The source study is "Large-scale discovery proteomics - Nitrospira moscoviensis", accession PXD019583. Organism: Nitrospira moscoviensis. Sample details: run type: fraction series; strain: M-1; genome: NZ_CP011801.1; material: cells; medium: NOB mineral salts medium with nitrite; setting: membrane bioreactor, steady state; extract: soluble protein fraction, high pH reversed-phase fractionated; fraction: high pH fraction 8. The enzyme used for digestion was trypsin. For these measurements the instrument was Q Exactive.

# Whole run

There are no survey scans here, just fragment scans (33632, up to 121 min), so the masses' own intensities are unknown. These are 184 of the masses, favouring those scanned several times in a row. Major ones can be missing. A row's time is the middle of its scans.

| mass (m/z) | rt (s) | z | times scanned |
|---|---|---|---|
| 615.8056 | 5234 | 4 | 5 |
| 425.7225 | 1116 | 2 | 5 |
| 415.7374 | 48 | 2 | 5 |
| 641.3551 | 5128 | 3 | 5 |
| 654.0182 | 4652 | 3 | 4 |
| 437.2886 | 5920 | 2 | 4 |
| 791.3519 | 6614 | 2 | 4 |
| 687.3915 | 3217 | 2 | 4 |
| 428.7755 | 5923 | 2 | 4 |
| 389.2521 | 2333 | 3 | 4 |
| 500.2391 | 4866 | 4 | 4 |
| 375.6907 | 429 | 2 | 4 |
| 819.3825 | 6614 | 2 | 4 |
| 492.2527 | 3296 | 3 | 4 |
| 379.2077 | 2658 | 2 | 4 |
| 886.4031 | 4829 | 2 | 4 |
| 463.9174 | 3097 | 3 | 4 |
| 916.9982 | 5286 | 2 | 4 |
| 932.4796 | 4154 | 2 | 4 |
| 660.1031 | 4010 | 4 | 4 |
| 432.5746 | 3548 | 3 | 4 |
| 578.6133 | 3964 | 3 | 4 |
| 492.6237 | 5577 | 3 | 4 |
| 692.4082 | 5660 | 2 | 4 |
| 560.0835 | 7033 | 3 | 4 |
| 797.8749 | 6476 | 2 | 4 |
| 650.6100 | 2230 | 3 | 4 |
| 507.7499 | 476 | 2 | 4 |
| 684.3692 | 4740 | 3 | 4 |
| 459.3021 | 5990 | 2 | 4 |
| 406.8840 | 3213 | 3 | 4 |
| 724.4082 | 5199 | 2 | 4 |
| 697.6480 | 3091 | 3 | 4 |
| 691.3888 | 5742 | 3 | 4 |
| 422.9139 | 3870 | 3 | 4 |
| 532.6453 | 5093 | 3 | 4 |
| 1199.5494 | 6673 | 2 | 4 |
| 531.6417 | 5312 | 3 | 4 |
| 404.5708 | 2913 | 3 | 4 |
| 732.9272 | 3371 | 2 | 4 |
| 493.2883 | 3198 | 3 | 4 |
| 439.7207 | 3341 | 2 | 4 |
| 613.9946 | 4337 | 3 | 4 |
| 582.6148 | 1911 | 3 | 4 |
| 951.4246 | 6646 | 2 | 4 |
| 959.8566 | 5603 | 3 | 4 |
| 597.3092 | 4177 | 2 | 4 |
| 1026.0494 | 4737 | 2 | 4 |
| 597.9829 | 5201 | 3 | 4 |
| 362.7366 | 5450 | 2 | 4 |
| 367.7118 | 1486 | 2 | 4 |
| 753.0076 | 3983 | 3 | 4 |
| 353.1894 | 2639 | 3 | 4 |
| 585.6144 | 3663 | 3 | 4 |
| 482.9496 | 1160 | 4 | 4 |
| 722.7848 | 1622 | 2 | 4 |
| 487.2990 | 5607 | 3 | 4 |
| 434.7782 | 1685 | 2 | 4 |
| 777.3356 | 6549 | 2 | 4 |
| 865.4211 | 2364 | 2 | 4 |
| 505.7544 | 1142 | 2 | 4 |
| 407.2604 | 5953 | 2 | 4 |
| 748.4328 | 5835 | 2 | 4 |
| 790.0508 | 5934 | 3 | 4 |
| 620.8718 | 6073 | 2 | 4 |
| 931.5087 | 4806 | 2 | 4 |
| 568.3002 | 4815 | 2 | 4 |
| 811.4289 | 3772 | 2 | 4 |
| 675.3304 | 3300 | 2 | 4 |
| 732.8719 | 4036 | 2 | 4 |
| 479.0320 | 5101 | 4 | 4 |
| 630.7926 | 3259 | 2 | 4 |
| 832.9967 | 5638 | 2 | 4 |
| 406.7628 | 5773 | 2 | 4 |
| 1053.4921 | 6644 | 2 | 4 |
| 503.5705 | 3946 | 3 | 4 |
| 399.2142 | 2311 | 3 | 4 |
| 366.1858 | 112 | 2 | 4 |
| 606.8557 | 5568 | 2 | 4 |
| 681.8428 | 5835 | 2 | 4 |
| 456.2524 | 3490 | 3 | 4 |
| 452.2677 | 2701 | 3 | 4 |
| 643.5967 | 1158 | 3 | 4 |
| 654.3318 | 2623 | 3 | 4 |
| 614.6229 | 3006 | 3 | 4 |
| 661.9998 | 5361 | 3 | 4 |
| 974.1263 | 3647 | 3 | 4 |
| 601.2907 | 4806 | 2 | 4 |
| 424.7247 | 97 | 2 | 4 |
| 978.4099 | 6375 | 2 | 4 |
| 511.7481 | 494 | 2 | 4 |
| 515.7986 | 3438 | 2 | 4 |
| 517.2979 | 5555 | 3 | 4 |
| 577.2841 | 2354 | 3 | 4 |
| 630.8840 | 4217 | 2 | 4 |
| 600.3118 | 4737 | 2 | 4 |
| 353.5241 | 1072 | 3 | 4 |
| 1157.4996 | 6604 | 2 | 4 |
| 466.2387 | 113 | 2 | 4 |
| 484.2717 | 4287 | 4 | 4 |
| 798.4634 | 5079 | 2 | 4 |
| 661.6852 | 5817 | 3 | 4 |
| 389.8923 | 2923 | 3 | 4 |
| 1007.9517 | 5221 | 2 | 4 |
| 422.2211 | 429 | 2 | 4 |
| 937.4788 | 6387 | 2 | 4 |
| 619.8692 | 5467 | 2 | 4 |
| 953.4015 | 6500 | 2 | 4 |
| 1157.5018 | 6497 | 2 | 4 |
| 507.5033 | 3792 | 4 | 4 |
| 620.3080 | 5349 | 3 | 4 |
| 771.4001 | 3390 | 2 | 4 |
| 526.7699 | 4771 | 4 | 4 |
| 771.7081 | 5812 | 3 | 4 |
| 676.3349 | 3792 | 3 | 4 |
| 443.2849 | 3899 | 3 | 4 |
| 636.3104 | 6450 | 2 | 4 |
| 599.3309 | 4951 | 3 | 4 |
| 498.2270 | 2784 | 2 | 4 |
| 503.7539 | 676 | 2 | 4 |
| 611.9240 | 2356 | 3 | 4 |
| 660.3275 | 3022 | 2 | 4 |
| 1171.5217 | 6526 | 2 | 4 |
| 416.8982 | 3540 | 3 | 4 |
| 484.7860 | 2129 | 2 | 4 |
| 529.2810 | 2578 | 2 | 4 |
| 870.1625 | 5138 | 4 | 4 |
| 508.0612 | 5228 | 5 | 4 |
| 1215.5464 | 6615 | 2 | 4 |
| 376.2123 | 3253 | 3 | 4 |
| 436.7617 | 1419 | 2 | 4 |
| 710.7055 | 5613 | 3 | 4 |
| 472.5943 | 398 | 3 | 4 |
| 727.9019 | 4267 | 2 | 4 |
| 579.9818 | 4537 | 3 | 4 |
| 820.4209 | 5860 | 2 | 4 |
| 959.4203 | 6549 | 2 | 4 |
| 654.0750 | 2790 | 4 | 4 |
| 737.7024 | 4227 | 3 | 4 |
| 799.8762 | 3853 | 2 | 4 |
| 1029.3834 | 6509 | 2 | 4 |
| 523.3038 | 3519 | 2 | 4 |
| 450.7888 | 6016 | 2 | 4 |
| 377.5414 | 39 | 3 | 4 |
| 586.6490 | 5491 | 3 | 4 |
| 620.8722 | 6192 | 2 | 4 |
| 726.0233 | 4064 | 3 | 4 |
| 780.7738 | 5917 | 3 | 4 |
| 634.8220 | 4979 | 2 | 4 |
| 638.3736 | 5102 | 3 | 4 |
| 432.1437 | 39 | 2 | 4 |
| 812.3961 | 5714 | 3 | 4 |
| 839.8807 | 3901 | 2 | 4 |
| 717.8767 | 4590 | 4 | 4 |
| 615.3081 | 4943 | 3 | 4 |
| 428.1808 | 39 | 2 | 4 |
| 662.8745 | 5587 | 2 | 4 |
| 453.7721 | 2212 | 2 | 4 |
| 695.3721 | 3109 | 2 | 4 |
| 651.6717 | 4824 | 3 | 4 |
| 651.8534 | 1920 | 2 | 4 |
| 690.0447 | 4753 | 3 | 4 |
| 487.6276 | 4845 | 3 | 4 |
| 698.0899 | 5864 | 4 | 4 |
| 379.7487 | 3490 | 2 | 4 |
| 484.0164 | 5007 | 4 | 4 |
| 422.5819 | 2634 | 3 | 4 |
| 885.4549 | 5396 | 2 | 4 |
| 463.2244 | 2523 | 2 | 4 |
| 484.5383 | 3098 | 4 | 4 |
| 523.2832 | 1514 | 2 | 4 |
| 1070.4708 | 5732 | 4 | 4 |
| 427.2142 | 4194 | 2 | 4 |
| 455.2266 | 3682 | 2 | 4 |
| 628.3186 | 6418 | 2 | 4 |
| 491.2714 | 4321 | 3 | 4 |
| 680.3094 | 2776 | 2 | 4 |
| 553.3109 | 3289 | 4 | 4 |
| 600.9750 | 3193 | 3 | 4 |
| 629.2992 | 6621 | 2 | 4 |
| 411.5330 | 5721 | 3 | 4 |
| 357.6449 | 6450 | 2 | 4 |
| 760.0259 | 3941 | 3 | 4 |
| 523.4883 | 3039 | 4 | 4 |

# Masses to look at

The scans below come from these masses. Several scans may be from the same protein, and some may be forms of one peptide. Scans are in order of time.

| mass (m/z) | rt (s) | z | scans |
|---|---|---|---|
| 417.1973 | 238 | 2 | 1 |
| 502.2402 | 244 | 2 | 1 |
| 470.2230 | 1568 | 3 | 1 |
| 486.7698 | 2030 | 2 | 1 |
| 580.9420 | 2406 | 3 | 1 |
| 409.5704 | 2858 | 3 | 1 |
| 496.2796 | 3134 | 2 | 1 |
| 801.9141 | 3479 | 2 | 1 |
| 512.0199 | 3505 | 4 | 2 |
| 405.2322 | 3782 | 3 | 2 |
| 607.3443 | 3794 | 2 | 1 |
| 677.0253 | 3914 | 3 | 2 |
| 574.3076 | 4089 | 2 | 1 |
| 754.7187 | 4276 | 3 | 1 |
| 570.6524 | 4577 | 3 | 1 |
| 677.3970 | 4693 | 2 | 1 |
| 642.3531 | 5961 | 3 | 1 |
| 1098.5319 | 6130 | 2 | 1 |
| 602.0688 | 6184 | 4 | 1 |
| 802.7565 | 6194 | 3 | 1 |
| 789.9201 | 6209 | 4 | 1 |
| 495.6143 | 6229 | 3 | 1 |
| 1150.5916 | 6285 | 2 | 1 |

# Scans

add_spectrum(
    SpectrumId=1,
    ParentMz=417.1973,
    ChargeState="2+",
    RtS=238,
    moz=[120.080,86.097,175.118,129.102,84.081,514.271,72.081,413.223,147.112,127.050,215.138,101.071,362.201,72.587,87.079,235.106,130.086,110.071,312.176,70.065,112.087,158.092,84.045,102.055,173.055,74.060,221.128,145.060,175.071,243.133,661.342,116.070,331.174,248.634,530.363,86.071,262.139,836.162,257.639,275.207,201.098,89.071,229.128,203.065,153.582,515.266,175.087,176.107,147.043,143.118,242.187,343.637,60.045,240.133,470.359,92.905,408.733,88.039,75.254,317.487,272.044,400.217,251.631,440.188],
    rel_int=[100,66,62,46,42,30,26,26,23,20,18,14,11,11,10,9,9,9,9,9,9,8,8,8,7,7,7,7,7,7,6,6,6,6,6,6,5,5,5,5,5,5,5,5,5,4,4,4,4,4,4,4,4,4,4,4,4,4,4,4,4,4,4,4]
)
Rank 1: GDFTTHR (99%)
Annotation:
mz,ion
120.080,imm. F
175.118,y1
514.271,y4
413.223,y3
110.071,imm. H
312.176,y2
112.087,imm. R-NH3
158.092,y1-NH3
173.055,b2
74.060,imm. T
145.060,a2
661.342,y5
331.174,y5²⁺
248.634,y4-H2O²⁺
257.639,y4²⁺
88.039,imm. D

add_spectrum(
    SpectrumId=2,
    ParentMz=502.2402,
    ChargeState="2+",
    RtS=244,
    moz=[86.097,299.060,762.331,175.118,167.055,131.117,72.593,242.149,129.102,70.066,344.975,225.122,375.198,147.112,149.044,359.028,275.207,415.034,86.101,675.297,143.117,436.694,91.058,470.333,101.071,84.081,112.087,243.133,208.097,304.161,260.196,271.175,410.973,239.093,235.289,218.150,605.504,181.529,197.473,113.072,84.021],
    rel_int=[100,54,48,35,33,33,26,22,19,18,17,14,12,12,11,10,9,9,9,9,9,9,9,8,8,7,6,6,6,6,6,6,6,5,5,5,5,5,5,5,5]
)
Rank 1: LQSGQDAER (99%)
Annotation:
mz,ion
86.097,imm. L/I
762.331,y7
175.118,y1
242.149,b2
225.122,b2-NH3
375.198,y3
675.297,y6
436.694,y8-H2O²⁺
101.071,imm. Q
112.087,imm. R-NH3
304.161,y2

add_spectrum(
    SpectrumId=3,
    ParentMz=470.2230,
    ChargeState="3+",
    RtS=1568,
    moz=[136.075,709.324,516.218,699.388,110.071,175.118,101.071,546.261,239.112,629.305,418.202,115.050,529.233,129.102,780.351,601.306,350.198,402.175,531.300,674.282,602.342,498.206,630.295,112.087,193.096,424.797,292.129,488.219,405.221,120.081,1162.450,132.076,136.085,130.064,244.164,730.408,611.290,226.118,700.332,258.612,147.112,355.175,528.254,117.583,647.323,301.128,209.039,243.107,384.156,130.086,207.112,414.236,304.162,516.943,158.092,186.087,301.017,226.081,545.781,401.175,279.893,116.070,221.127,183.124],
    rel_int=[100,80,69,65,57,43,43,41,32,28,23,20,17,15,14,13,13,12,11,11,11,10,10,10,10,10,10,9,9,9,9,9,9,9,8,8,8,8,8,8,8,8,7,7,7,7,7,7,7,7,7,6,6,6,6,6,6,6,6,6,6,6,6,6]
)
Rank 1: HTYNLAYQNER (99%)
Annotation:
mz,ion
136.075,imm. Y
709.324,y5
516.218,b4
110.071,imm. H
175.118,y1
101.071,imm. Q
546.261,y4
239.112,b2
629.305,b5
418.202,y3
529.233,y4-NH3
601.306,a5
402.175,b3
498.206,b4-H2O
112.087,imm. R-NH3
292.129,internal YQ
488.219,a4
611.290,b5-H2O
700.332,b6
258.612,b4²⁺
528.254,y4-H2O
243.107,internal QN
304.162,y2
158.092,y1-NH3
401.175,y3-NH3

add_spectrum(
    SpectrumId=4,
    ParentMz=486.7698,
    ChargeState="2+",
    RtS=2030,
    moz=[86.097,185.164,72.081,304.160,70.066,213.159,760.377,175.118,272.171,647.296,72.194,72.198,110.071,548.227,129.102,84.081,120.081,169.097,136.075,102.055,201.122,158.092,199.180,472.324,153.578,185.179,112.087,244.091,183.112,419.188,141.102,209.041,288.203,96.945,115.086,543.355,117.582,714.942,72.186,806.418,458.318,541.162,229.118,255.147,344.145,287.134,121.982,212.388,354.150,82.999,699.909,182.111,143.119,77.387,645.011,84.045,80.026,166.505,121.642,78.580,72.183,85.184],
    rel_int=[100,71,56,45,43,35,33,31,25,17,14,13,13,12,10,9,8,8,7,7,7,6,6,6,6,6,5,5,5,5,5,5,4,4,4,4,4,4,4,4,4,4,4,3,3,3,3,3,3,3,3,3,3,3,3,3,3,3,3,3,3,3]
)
Rank 1: VLLVEDER (99%)
Annotation:
mz,ion
86.097,imm. L/I
185.164,a2
72.081,imm. V
304.160,y2
213.159,b2
760.377,y6
175.118,y1
647.296,y5
548.227,y4
102.055,imm. E
201.122,internal VE-CO
158.092,y1-NH3
112.087,imm. R-NH3
419.188,y3
229.118,internal VE
344.145,internal VED
287.134,y2-NH3
84.045,imm. E-H2O

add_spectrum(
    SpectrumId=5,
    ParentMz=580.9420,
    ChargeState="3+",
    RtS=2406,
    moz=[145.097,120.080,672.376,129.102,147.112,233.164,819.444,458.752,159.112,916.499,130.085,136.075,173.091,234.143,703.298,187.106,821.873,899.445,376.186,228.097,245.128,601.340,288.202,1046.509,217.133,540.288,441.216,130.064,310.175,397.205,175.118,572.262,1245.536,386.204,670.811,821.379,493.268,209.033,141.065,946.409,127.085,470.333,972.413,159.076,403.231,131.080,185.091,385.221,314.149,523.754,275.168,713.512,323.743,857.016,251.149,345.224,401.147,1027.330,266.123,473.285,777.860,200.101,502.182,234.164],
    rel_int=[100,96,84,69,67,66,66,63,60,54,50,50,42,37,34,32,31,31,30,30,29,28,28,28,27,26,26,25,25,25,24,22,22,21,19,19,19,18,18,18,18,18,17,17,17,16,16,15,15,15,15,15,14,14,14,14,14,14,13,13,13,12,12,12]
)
Rank 1: VSVDNRWEQTEYSK (99%)
Annotation:
mz,ion
129.102,y1-H2O
147.112,y1
159.112,a2
130.085,y1-NH3
136.075,imm. Y
234.143,y2
187.106,b2
821.873,y13²⁺ M+1
397.205,y3
670.811,y10²⁺
821.379,y13²⁺
314.149,y5²⁺
777.860,y12²⁺
Probable second peptide in the scan: IFDMLHQQK (2+), giving y2 275.168, b3 376.186, y3 403.231, y4 540.288, y8 1046.509

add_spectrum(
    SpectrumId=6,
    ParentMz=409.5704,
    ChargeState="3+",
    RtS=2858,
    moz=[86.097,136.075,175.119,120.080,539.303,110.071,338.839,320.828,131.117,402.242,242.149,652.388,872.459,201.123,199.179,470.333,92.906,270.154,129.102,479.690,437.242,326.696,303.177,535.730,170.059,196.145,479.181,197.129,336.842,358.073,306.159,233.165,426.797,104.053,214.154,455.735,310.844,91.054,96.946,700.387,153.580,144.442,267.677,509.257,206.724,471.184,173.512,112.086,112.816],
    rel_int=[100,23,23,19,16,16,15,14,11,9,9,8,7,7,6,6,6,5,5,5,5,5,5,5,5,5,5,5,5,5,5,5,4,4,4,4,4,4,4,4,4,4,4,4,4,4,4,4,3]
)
Rank 1: LQLGYLHVQR (99%)
Annotation:
mz,ion
86.097,imm. L/I
136.075,imm. Y
175.119,y1
539.303,y4
110.071,imm. H
402.242,y3
242.149,b2
652.388,y5
270.154,y4²⁺
326.696,y5²⁺
303.177,y2
214.154,a2
112.086,imm. R-NH3

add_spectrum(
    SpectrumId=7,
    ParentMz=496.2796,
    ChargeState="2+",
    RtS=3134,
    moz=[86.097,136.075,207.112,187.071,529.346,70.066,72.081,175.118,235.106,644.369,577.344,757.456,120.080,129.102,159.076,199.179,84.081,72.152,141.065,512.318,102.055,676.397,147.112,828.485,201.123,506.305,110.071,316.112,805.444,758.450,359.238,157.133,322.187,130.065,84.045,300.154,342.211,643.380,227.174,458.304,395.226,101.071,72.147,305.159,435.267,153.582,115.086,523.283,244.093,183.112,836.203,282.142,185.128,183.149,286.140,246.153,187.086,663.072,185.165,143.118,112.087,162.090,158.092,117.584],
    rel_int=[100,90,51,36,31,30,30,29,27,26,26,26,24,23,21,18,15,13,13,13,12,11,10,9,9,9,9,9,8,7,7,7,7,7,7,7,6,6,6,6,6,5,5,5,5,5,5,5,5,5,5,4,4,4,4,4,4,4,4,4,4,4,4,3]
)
Rank 1: YALDAVIAR (99%)
Annotation:
mz,ion
86.097,imm. L/I
136.075,imm. Y
207.112,a2
529.346,y5
72.081,imm. V
175.118,y1
235.106,b2
644.369,y6
757.456,y7
512.318,y5-NH3
828.485,y8
359.238,y3
157.133,internal AL-CO
300.154,internal ALD
342.211,y3-NH3
458.304,y4
185.128,internal AL
286.140,internal DAV
246.153,y2
112.087,imm. R-NH3
158.092,y1-NH3
Probable second peptide in the scan: GEEVAALFR (2+), giving b2 187.071, b3 316.112, y2 322.187, y3 435.267, y4 506.305, y5 577.344

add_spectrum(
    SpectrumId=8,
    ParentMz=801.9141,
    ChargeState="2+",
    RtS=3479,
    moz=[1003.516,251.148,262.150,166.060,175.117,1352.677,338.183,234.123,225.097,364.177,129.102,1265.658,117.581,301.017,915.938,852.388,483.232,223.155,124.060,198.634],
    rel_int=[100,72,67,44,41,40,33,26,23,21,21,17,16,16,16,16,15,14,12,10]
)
Rank 1: IHSYVPITAPFDSR (90%)
Annotation:
mz,ion
1003.516,y9
251.148,b2
262.150,y2
175.117,y1
1352.677,y12
338.183,b3
225.097,internal HS
1265.658,y11
483.232,b4-H2O
223.155,a2

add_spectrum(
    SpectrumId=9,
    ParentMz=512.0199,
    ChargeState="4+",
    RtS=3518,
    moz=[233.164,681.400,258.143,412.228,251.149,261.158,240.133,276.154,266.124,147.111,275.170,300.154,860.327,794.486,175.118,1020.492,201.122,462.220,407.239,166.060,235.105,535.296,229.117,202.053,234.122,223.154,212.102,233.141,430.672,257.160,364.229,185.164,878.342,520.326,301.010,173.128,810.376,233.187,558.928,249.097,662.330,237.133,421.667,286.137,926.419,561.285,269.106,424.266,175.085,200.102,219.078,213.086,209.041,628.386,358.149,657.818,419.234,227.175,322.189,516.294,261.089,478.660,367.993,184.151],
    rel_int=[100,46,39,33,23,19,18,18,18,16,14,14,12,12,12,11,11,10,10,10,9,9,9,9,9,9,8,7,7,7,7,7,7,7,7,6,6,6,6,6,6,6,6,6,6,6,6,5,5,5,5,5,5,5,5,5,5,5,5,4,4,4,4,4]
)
Rank 1: FIAM[+15.9949]YGHNTSLLGLVHQK (90%)
Annotation:
mz,ion
233.164,a2
681.400,y6
258.143,y2-NH3
412.228,y3
261.158,b2
147.111,y1
275.170,y2
794.486,y7
407.239,internal GLVH
257.160,y2-H2O
358.149,internal YGH
Probable second peptide in the scan: FILHMEEKPNFTVADEK (4+), giving y2 276.154, y4 462.220, y5 561.285, y6 662.330, y9 1020.492

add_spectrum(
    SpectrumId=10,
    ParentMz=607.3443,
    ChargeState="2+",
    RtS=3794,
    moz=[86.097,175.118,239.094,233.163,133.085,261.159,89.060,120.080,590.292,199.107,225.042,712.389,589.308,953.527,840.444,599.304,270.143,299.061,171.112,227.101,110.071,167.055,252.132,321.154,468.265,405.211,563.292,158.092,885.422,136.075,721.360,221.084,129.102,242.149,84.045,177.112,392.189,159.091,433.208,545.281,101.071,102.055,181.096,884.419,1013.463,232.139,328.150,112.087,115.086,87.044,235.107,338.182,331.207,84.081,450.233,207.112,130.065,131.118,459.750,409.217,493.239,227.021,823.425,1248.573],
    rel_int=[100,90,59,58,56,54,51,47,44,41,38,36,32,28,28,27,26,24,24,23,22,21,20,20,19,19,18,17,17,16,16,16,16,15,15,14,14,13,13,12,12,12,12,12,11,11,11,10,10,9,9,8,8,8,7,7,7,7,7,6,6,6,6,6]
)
Rank 1: IFLQLMHVGR (99%)
Annotation:
mz,ion
86.097,imm. L/I
175.118,y1
233.163,a2
261.159,b2
120.080,imm. F
712.389,y6
953.527,y8
840.444,y7
599.304,y5
110.071,imm. H
468.265,y4
158.092,y1-NH3
84.045,imm. Q-NH3
101.071,imm. Q
232.139,y2
112.087,imm. R-NH3
331.207,y3
823.425,y7-NH3

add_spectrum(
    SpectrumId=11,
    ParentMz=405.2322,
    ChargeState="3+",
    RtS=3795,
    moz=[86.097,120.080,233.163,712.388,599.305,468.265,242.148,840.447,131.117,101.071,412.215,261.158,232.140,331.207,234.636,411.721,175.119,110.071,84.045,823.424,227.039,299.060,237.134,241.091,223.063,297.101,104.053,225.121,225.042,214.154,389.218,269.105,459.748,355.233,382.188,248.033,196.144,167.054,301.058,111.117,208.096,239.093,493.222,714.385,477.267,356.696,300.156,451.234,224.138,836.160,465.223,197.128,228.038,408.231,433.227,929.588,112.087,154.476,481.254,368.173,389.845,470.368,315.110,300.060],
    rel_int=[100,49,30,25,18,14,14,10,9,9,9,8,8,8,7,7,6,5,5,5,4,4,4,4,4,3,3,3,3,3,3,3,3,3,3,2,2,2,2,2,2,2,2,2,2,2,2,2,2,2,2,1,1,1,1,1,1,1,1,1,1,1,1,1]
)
Same neutral mass as scan 10, at another charge and at about the same time. Shared peaks include scan 10's b2, y1, y2, y3, y4, y5, y6 and y7.
Rank 1: IFLQLMHVGR (99%)
Annotation:
mz,ion
86.097,imm. L/I
120.080,imm. F
233.163,a2
712.388,y6
599.305,y5
468.265,y4
242.148,internal LQ
840.447,y7
101.071,imm. Q
412.215,y7-NH3²⁺
261.158,b2
232.140,y2
331.207,y3
234.636,y4²⁺
175.119,y1
110.071,imm. H
84.045,imm. Q-NH3
823.424,y7-NH3
237.134,internal HV
104.053,imm. M
214.154,internal LQ-CO
389.218,internal FLQ
269.105,internal MH
355.233,internal LQL
382.188,internal LMH
477.267,y8²⁺
356.696,y6²⁺
300.156,y5²⁺
451.234,y4-NH3
112.087,imm. R-NH3
481.254,internal LMHV
368.173,internal MHV

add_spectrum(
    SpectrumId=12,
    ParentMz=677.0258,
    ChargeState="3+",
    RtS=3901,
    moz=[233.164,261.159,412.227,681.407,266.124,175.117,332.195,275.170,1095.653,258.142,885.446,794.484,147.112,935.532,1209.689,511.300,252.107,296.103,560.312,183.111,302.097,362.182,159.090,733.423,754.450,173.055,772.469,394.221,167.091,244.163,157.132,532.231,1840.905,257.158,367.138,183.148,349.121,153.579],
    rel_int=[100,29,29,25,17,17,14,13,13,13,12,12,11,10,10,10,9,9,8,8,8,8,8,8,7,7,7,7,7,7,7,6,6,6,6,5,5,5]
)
Compared with scan 9, the neutral mass is about 15.99 Da lighter. Recurring here: that scan's b2, y1, y2, y3, y6 and y7.
Rank 1: FIAMYGHNTSLLGLVHQK (99%)
Annotation:
mz,ion
233.164,a2
261.159,b2
412.227,y3
681.407,y6
266.124,internal HQ
332.195,b3
275.170,y2
1095.653,y10
258.142,y2-NH3
794.484,y7
147.112,y1
1209.689,y11
511.300,y4
252.107,internal HN
394.221,y3-H2O
257.158,y2-H2O

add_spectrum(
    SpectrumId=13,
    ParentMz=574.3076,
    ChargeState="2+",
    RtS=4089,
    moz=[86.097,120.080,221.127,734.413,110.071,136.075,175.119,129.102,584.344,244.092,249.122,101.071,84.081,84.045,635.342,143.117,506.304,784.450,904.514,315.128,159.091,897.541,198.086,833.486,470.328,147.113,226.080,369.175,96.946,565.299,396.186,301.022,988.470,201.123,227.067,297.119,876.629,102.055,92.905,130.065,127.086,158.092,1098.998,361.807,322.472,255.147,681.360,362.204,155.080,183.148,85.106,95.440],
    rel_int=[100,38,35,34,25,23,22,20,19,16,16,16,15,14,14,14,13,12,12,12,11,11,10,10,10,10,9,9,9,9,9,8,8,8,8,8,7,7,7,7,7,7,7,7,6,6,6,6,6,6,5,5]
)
Rank 1: QDAVVEALFR (99%)
Annotation:
mz,ion
86.097,imm. L/I
120.080,imm. F
734.413,y6
175.119,y1
244.092,b2
101.071,a1
84.045,imm. E-H2O
635.342,y5
506.304,y4
904.514,y8
315.128,b3
833.486,y7
226.080,b2-H2O
565.299,parent-H2O²⁺
396.186,b4-H2O
227.067,b2-NH3
297.119,b3-H2O
102.055,imm. E
158.092,y1-NH3

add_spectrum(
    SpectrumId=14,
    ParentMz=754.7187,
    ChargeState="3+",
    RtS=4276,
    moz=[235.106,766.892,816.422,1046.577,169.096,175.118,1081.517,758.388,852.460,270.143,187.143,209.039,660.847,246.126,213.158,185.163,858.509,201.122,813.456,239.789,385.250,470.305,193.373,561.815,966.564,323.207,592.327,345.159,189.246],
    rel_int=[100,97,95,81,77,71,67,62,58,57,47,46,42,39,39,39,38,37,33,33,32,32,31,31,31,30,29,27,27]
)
Rank 1: DFPATVVPDHHSTADITALVR (90%)
Annotation:
mz,ion
235.106,a2
766.892,y14²⁺
816.422,y15²⁺
1046.577,y10
169.096,internal PA
175.118,y1
758.388,y14-NH3²⁺
270.143,internal PAT
660.847,y12²⁺
213.158,internal LV
185.163,internal LV-CO
858.509,y8
201.122,internal TV
592.327,y11²⁺

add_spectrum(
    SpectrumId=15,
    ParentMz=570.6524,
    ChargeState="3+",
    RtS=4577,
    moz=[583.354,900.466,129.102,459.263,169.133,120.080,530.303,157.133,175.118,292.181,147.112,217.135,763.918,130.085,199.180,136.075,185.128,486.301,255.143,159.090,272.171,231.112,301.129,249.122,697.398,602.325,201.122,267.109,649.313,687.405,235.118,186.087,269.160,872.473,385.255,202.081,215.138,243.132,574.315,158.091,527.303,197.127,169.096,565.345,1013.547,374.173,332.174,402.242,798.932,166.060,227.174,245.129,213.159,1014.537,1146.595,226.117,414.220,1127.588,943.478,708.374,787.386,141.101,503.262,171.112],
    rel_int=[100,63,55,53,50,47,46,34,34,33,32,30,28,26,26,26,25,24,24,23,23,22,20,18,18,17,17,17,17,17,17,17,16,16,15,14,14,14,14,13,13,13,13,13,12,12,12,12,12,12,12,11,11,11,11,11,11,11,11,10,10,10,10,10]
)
Rank 1: IAWRPFELNPTLPR (99%)
Annotation:
mz,ion
583.354,y5
900.466,b7
120.080,imm. F
157.133,a2
175.118,y1
292.181,y5²⁺
185.128,b2
486.301,y4
255.143,y2-NH3
159.090,imm. W
272.171,y2
697.398,y6
872.473,a7
385.255,y3
158.091,y1-NH3
527.303,b4
565.345,y5-H2O
1013.547,b8
798.932,y13²⁺
414.220,internal AWR
1127.588,b9

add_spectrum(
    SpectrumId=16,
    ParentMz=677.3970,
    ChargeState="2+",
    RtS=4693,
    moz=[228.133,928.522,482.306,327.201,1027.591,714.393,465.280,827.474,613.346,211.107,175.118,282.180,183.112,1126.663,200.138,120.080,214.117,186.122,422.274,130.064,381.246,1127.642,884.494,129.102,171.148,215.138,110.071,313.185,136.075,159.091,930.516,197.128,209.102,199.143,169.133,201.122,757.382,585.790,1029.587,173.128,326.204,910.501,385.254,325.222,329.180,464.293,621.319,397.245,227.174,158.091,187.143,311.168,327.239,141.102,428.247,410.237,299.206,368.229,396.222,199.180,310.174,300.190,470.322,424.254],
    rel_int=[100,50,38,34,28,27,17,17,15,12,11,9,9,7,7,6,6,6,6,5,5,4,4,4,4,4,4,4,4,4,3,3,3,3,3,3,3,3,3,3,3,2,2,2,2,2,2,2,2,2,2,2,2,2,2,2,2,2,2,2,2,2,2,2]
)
Rank 1: LNVVTLTMPPLR (99%)
Annotation:
mz,ion
228.133,b2
928.522,y8
482.306,y4
327.201,b3
1027.591,y9
714.393,y6
465.280,y4-NH3
827.474,y7
613.346,y5
211.107,b2-NH3
175.118,y1
282.180,internal VVT-H2O
183.112,internal VT-H2O
1126.663,y10
200.138,a2
214.117,internal NV
186.122,internal NV-CO
171.148,internal VV-CO
215.138,internal TL
313.185,internal NVV
197.128,internal TL-H2O
199.143,internal VV
201.122,internal VT
173.128,internal VT-CO
385.254,y3
464.293,y4-H2O
158.091,y1-NH3
187.143,internal TL-CO
299.206,a3
368.229,y3-NH3
310.174,b3-NH3
300.190,internal VVT

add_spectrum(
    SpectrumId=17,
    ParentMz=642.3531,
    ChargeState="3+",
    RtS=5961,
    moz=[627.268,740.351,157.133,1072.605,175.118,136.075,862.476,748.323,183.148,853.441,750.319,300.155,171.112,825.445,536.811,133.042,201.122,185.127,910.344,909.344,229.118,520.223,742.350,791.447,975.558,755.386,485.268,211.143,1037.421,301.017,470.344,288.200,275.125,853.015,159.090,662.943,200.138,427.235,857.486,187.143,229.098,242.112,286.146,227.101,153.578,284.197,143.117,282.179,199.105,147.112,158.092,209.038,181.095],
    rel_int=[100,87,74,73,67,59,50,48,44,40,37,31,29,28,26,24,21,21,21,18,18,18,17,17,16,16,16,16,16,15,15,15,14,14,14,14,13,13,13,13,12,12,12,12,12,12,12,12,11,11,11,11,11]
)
Rank 1: ERPEDIIPLAEQFVLR (99%)
Annotation:
mz,ion
627.268,b5
740.351,b6
1072.605,y9
175.118,y1
862.476,y7
853.441,b7
825.445,a7
536.811,y9²⁺
791.447,y6
975.558,y8
288.200,y2
286.146,b2
282.179,internal PLA
158.092,y1-NH3

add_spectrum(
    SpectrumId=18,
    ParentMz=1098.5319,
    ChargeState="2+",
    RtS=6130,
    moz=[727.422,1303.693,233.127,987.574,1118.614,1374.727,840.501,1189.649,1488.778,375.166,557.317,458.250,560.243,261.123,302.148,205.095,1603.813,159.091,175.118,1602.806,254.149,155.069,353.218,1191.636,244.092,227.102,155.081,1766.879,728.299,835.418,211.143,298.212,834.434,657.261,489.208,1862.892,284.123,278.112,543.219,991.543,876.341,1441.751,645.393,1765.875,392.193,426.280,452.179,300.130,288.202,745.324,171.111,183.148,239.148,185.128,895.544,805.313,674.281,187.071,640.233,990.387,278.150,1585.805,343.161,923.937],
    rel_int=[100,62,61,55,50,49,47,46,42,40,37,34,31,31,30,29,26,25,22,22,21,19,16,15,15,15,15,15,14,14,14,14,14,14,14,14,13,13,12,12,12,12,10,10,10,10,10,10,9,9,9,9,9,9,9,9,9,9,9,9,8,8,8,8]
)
Rank 1: FGEPYNNANAMFIGIVRPW (99%)
Annotation:
mz,ion
727.422,y6
1303.693,y11
233.127,internal PY-CO
987.574,y8
1118.614,y9
1374.727,y12
840.501,y7
1189.649,y10
1488.778,y13
375.166,internal PYN
557.317,y4
458.250,y3
560.243,internal PYNNA
261.123,internal PY
302.148,y2
205.095,b2
1603.813,y14 M+1
159.091,imm. W
1602.806,y14
227.102,internal EP
1766.879,y15 M+1
489.208,internal PYNN
284.123,internal GEP
278.112,internal YN
876.341,b8-NH3
1765.875,y15
426.280,internal GIVR
300.130,internal NNA
171.111,internal IG
805.313,b7-NH3
187.071,internal GE
990.387,b9-NH3

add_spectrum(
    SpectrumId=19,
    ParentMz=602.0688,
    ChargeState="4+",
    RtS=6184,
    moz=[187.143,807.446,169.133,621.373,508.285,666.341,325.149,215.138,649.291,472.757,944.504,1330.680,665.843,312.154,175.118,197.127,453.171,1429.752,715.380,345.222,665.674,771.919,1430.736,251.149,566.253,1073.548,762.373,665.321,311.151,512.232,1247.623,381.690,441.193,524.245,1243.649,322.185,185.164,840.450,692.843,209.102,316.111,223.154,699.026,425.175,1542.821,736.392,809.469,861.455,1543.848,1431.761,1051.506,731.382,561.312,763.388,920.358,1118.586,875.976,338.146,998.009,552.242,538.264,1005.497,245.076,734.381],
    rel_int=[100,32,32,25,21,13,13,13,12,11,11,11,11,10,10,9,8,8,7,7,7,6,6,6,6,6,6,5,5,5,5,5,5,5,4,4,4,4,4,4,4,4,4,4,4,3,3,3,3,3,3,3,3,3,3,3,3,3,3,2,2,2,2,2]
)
Rank 1: TLPVDEAHLVSGLEHWLYGLR (99%)
Annotation:
mz,ion
187.143,a2
807.446,y6
621.373,y5
508.285,y4
666.341,y11²⁺ M+1
215.138,b2
649.291,internal PVDEAH
472.757,y7²⁺
944.504,y7
1330.680,y11
665.843,y11²⁺
312.154,internal PVD
175.118,y1
197.127,b2-H2O
453.171,internal DEAH
1429.752,y12
715.380,y12²⁺
345.222,y3
665.674,y17³⁺
771.919,y13²⁺
251.149,internal HL
1073.548,y8
512.232,internal PVDEA
441.193,internal PVDE
1243.649,y10
322.185,internal AHL
840.450,y14²⁺
209.102,internal AH
316.111,internal DEA
223.154,internal HL-CO
1542.821,y13
731.382,b14²⁺
875.976,y15²⁺
338.146,internal EAH
998.009,y17²⁺
245.076,internal DE

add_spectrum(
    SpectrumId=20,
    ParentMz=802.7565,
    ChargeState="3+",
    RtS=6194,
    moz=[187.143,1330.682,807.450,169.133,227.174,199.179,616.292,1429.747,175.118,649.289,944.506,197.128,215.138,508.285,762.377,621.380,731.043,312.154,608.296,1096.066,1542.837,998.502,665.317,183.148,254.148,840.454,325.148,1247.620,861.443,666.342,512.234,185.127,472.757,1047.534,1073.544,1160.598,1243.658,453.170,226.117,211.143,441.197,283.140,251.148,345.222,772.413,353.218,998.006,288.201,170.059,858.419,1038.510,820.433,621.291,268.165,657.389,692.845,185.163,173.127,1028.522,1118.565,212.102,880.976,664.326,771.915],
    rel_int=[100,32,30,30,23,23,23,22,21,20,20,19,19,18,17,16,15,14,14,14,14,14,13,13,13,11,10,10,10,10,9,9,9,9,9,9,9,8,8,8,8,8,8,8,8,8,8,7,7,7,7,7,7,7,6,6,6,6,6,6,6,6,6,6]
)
Rank 1: TLPVDEAHLVSGLEHWLYGLR via the M+1 peak (99%)
Annotation:
mz,ion
187.143,a2
1330.682,y11
807.450,y6
1429.747,y12
175.118,y1
649.289,internal PVDEAH
944.506,y7
197.128,b2-H2O
215.138,b2
508.285,y4
621.380,y5
731.043,y19³⁺
312.154,internal PVD
1096.066,y19²⁺
1542.837,y13
998.502,y17²⁺ M+1
183.148,internal LP-CO
840.454,y14²⁺
512.234,internal PVDEA
472.757,y7²⁺
1047.534,y18²⁺
1073.544,y8
1243.658,y10
453.170,internal DEAH
211.143,internal LP
441.197,internal PVDE
251.148,internal HL
345.222,y3
772.413,y13²⁺ M+1
998.006,y17²⁺
288.201,y2
771.915,y13²⁺

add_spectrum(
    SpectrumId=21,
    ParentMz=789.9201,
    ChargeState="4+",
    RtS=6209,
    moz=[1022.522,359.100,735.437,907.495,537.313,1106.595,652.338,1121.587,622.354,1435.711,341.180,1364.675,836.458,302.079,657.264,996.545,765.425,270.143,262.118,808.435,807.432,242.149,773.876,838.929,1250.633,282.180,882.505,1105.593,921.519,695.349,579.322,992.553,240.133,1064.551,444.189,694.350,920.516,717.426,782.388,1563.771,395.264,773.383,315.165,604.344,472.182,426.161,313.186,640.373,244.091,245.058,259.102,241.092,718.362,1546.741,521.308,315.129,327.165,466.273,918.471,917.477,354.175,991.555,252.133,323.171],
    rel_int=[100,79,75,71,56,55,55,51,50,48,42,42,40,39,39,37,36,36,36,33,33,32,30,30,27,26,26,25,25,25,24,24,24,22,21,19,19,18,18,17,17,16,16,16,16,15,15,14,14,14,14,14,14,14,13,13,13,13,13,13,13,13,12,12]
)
Rank 1: TPAAPLALFNLGNSLLQANEVDAAIDAYKR (99%)
Annotation:
mz,ion
1022.522,y9
735.437,b8
907.495,y8
537.313,y4
652.338,y5
1121.587,y10
622.354,b7
1435.711,y13
341.180,b4
1364.675,y12
836.458,y7
996.545,b10
765.425,y6
270.143,b3
262.118,internal FN
242.149,a3
773.876,y14-NH3²⁺
838.929,y15²⁺
1250.633,y11
282.180,internal APL
882.505,b9
240.133,internal PAA
717.426,b8-H2O
782.388,y14²⁺
1563.771,y14
395.264,internal PLAL
773.383,y14-H2O²⁺
315.165,internal NSL
604.344,b7-H2O
313.186,a4
244.091,internal NE
259.102,internal GNS
241.092,internal GNS-H2O
718.362,y13²⁺
1546.741,y14-NH3
521.308,internal PAAPLA
315.129,internal ANE
466.273,y3
252.133,b3-H2O
323.171,b4-H2O

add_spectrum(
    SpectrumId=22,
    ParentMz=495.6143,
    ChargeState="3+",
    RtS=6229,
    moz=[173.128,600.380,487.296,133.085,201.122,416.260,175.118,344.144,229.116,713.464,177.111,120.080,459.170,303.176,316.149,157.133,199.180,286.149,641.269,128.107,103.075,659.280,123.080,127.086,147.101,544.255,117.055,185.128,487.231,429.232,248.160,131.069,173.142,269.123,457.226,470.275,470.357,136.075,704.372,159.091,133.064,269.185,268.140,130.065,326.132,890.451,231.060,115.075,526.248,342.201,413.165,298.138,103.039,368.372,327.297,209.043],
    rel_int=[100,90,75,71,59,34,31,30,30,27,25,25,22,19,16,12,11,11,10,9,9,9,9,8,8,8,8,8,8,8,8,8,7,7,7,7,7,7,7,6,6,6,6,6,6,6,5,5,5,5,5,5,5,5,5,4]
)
Rank 1: SIDLDDLLLALQR (99%)
Annotation:
mz,ion
173.128,a2
600.380,y5
487.296,y4
201.122,b2
416.260,y3
175.118,y1
344.144,internal DLD
229.116,internal ID
713.464,y6
459.170,internal DLDD
303.176,y2
316.149,b3
157.133,internal LA-CO
286.149,y2-NH3
641.269,b6-H2O
659.280,b6
544.255,b5
185.128,internal LA
429.232,b4
457.226,internal IDLD
470.275,y4-NH3
231.060,internal DD
526.248,b5-H2O
342.201,internal IDL
298.138,b3-H2O

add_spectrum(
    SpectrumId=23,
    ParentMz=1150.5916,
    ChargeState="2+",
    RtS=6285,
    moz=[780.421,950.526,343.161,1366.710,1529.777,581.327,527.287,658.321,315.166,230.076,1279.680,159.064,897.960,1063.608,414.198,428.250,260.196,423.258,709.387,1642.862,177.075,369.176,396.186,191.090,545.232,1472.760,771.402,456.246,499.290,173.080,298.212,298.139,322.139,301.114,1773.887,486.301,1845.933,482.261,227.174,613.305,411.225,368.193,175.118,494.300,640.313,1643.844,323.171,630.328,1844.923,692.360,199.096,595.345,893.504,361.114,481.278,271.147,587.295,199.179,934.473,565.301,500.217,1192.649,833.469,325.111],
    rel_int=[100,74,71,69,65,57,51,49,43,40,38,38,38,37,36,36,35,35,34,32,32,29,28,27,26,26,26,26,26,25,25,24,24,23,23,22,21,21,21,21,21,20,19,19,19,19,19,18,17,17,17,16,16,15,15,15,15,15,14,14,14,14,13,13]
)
Rank 1: GGDLLAMLYSSELGIAQSAYLK (99%)
Annotation:
mz,ion
780.421,y7
950.526,y9
343.161,b4
1366.710,y13
1529.777,y14
581.327,y5
527.287,b6
658.321,b7
315.166,a4
230.076,b3
1279.680,y12
1063.608,y10
428.250,a5
260.196,y2
423.258,y3
709.387,y6
1642.862,y15
771.402,b8
456.246,b5
298.212,internal LLA
322.139,internal SAY
1773.887,y16
1845.933,y17 M+1
227.174,internal LL
494.300,y4
640.313,b7-H2O
630.328,a7
1844.923,y17
692.360,y6-NH3
893.504,y8
199.179,internal LL-CO
934.473,b9
1192.649,y11

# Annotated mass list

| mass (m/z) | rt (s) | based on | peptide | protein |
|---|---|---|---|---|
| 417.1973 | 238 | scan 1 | GDFTTHR | Putative Heavy metal efflux system, membrane fusion protein (A0A0K2GDK0) |
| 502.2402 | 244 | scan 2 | LQSGQDAER | atoC |
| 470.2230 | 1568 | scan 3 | HTYNLAYQNER | Methyltransferase type 11 domain-containing protein (A0A0K2GG07) |
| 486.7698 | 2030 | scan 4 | VLLVEDER | atoC |
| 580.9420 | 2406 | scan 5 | VSVDNRWEQTEYSK | Methyltransferase type 11 domain-containing protein (A0A0K2GG07) |
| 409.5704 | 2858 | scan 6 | LQLGYLHVQR | nemA |
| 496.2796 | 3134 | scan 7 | YALDAVIAR | atoC |
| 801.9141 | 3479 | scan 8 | IHSYVPITAPFDSR | Putative Heavy metal efflux system, membrane fusion protein (A0A0K2GDK0) |
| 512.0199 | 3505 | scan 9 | FIAM[+15.9949]YGHNTSLLGLVHQK | Uncharacterized protein (A0A0K2GGT6) |
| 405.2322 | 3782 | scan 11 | IFLQLMHVGR | nemA |
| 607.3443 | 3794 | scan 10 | IFLQLMHVGR | nemA |
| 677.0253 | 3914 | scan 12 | FIAMYGHNTSLLGLVHQK | Uncharacterized protein (A0A0K2GGT6) |
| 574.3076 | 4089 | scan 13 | QDAVVEALFR | Putative thiol oxidoreductase, DsbA family, FrnE subfamily (A0A0K2G672) |
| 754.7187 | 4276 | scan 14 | DFPATVVPDHHSTADITALVR | Putative Heavy metal efflux system, membrane fusion protein (A0A0K2GDK0) |
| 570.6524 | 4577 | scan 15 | IAWRPFELNPTLPR | Putative thiol oxidoreductase, DsbA family, FrnE subfamily (A0A0K2G672) |
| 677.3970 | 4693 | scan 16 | LNVVTLTMPPLR | atoC |
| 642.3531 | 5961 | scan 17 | ERPEDIIPLAEQFVLR | atoC |
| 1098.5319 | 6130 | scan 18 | FGEPYNNANAMFIGIVRPW | Methyltransferase type 11 domain-containing protein (A0A0K2GG07) |
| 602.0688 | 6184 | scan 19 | TLPVDEAHLVSGLEHWLYGLR | Uncharacterized protein (A0A0K2GGT6) |
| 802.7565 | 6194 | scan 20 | TLPVDEAHLVSGLEHWLYGLR via the M+1 peak | Uncharacterized protein (A0A0K2GGT6) |
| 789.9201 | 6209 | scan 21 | TPAAPLALFNLGNSLLQANEVDAAIDAYKR | Uncharacterized protein (A0A0K2GGT6) |
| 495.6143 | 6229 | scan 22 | SIDLDDLLLALQR | atoC |
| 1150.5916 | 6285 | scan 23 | GGDLLAMLYSSELGIAQSAYLK | Putative Heavy metal efflux system, membrane fusion protein (A0A0K2GDK0) |

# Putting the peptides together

- Scans 1, 8, 14 and 23: 4 peptides of Putative Heavy metal efflux system, membrane fusion protein (NITMOv2_2615, A0A0K2GDK0). These scans cover residues 108-135, 151-172 and 241-254 of its 442 residues.
- Scans 2, 4, 7, 16, 17 and 22: 6 peptides of Sigma-54 dependent transcriptional regulator (atoC, A0A0K2GEN3). These scans cover residues 5-12, 104-116, 129-146 and 305-332 of its 470 residues.
- Scans 3, 5 and 18: 3 peptides of Methyltransferase type 11 domain-containing protein (NITMOv2_3496, A0A0K2GG07). These scans cover residues 58-68, 204-217 and 223-241 of its 241 residues.
- Scans 6, 10 and 11: 2 peptides of N-ethylmaleimide reductase (nemA, A0A0K2G676). These scans cover residues 97-106 and 259-268 of its 363 residues.
- Scans 9, 12, 19, 20 and 21: 3 peptides of Uncharacterized protein (NITMOv2_3779, A0A0K2GGT6). These scans cover residues 11-31 and 108-155 of its 256 residues.
- Scans 13 and 15: 2 peptides of Putative thiol oxidoreductase, DsbA family, FrnE subfamily (NITMOv2_0012, A0A0K2G672). These scans cover residues 41-54 and 118-127 of its 220 residues.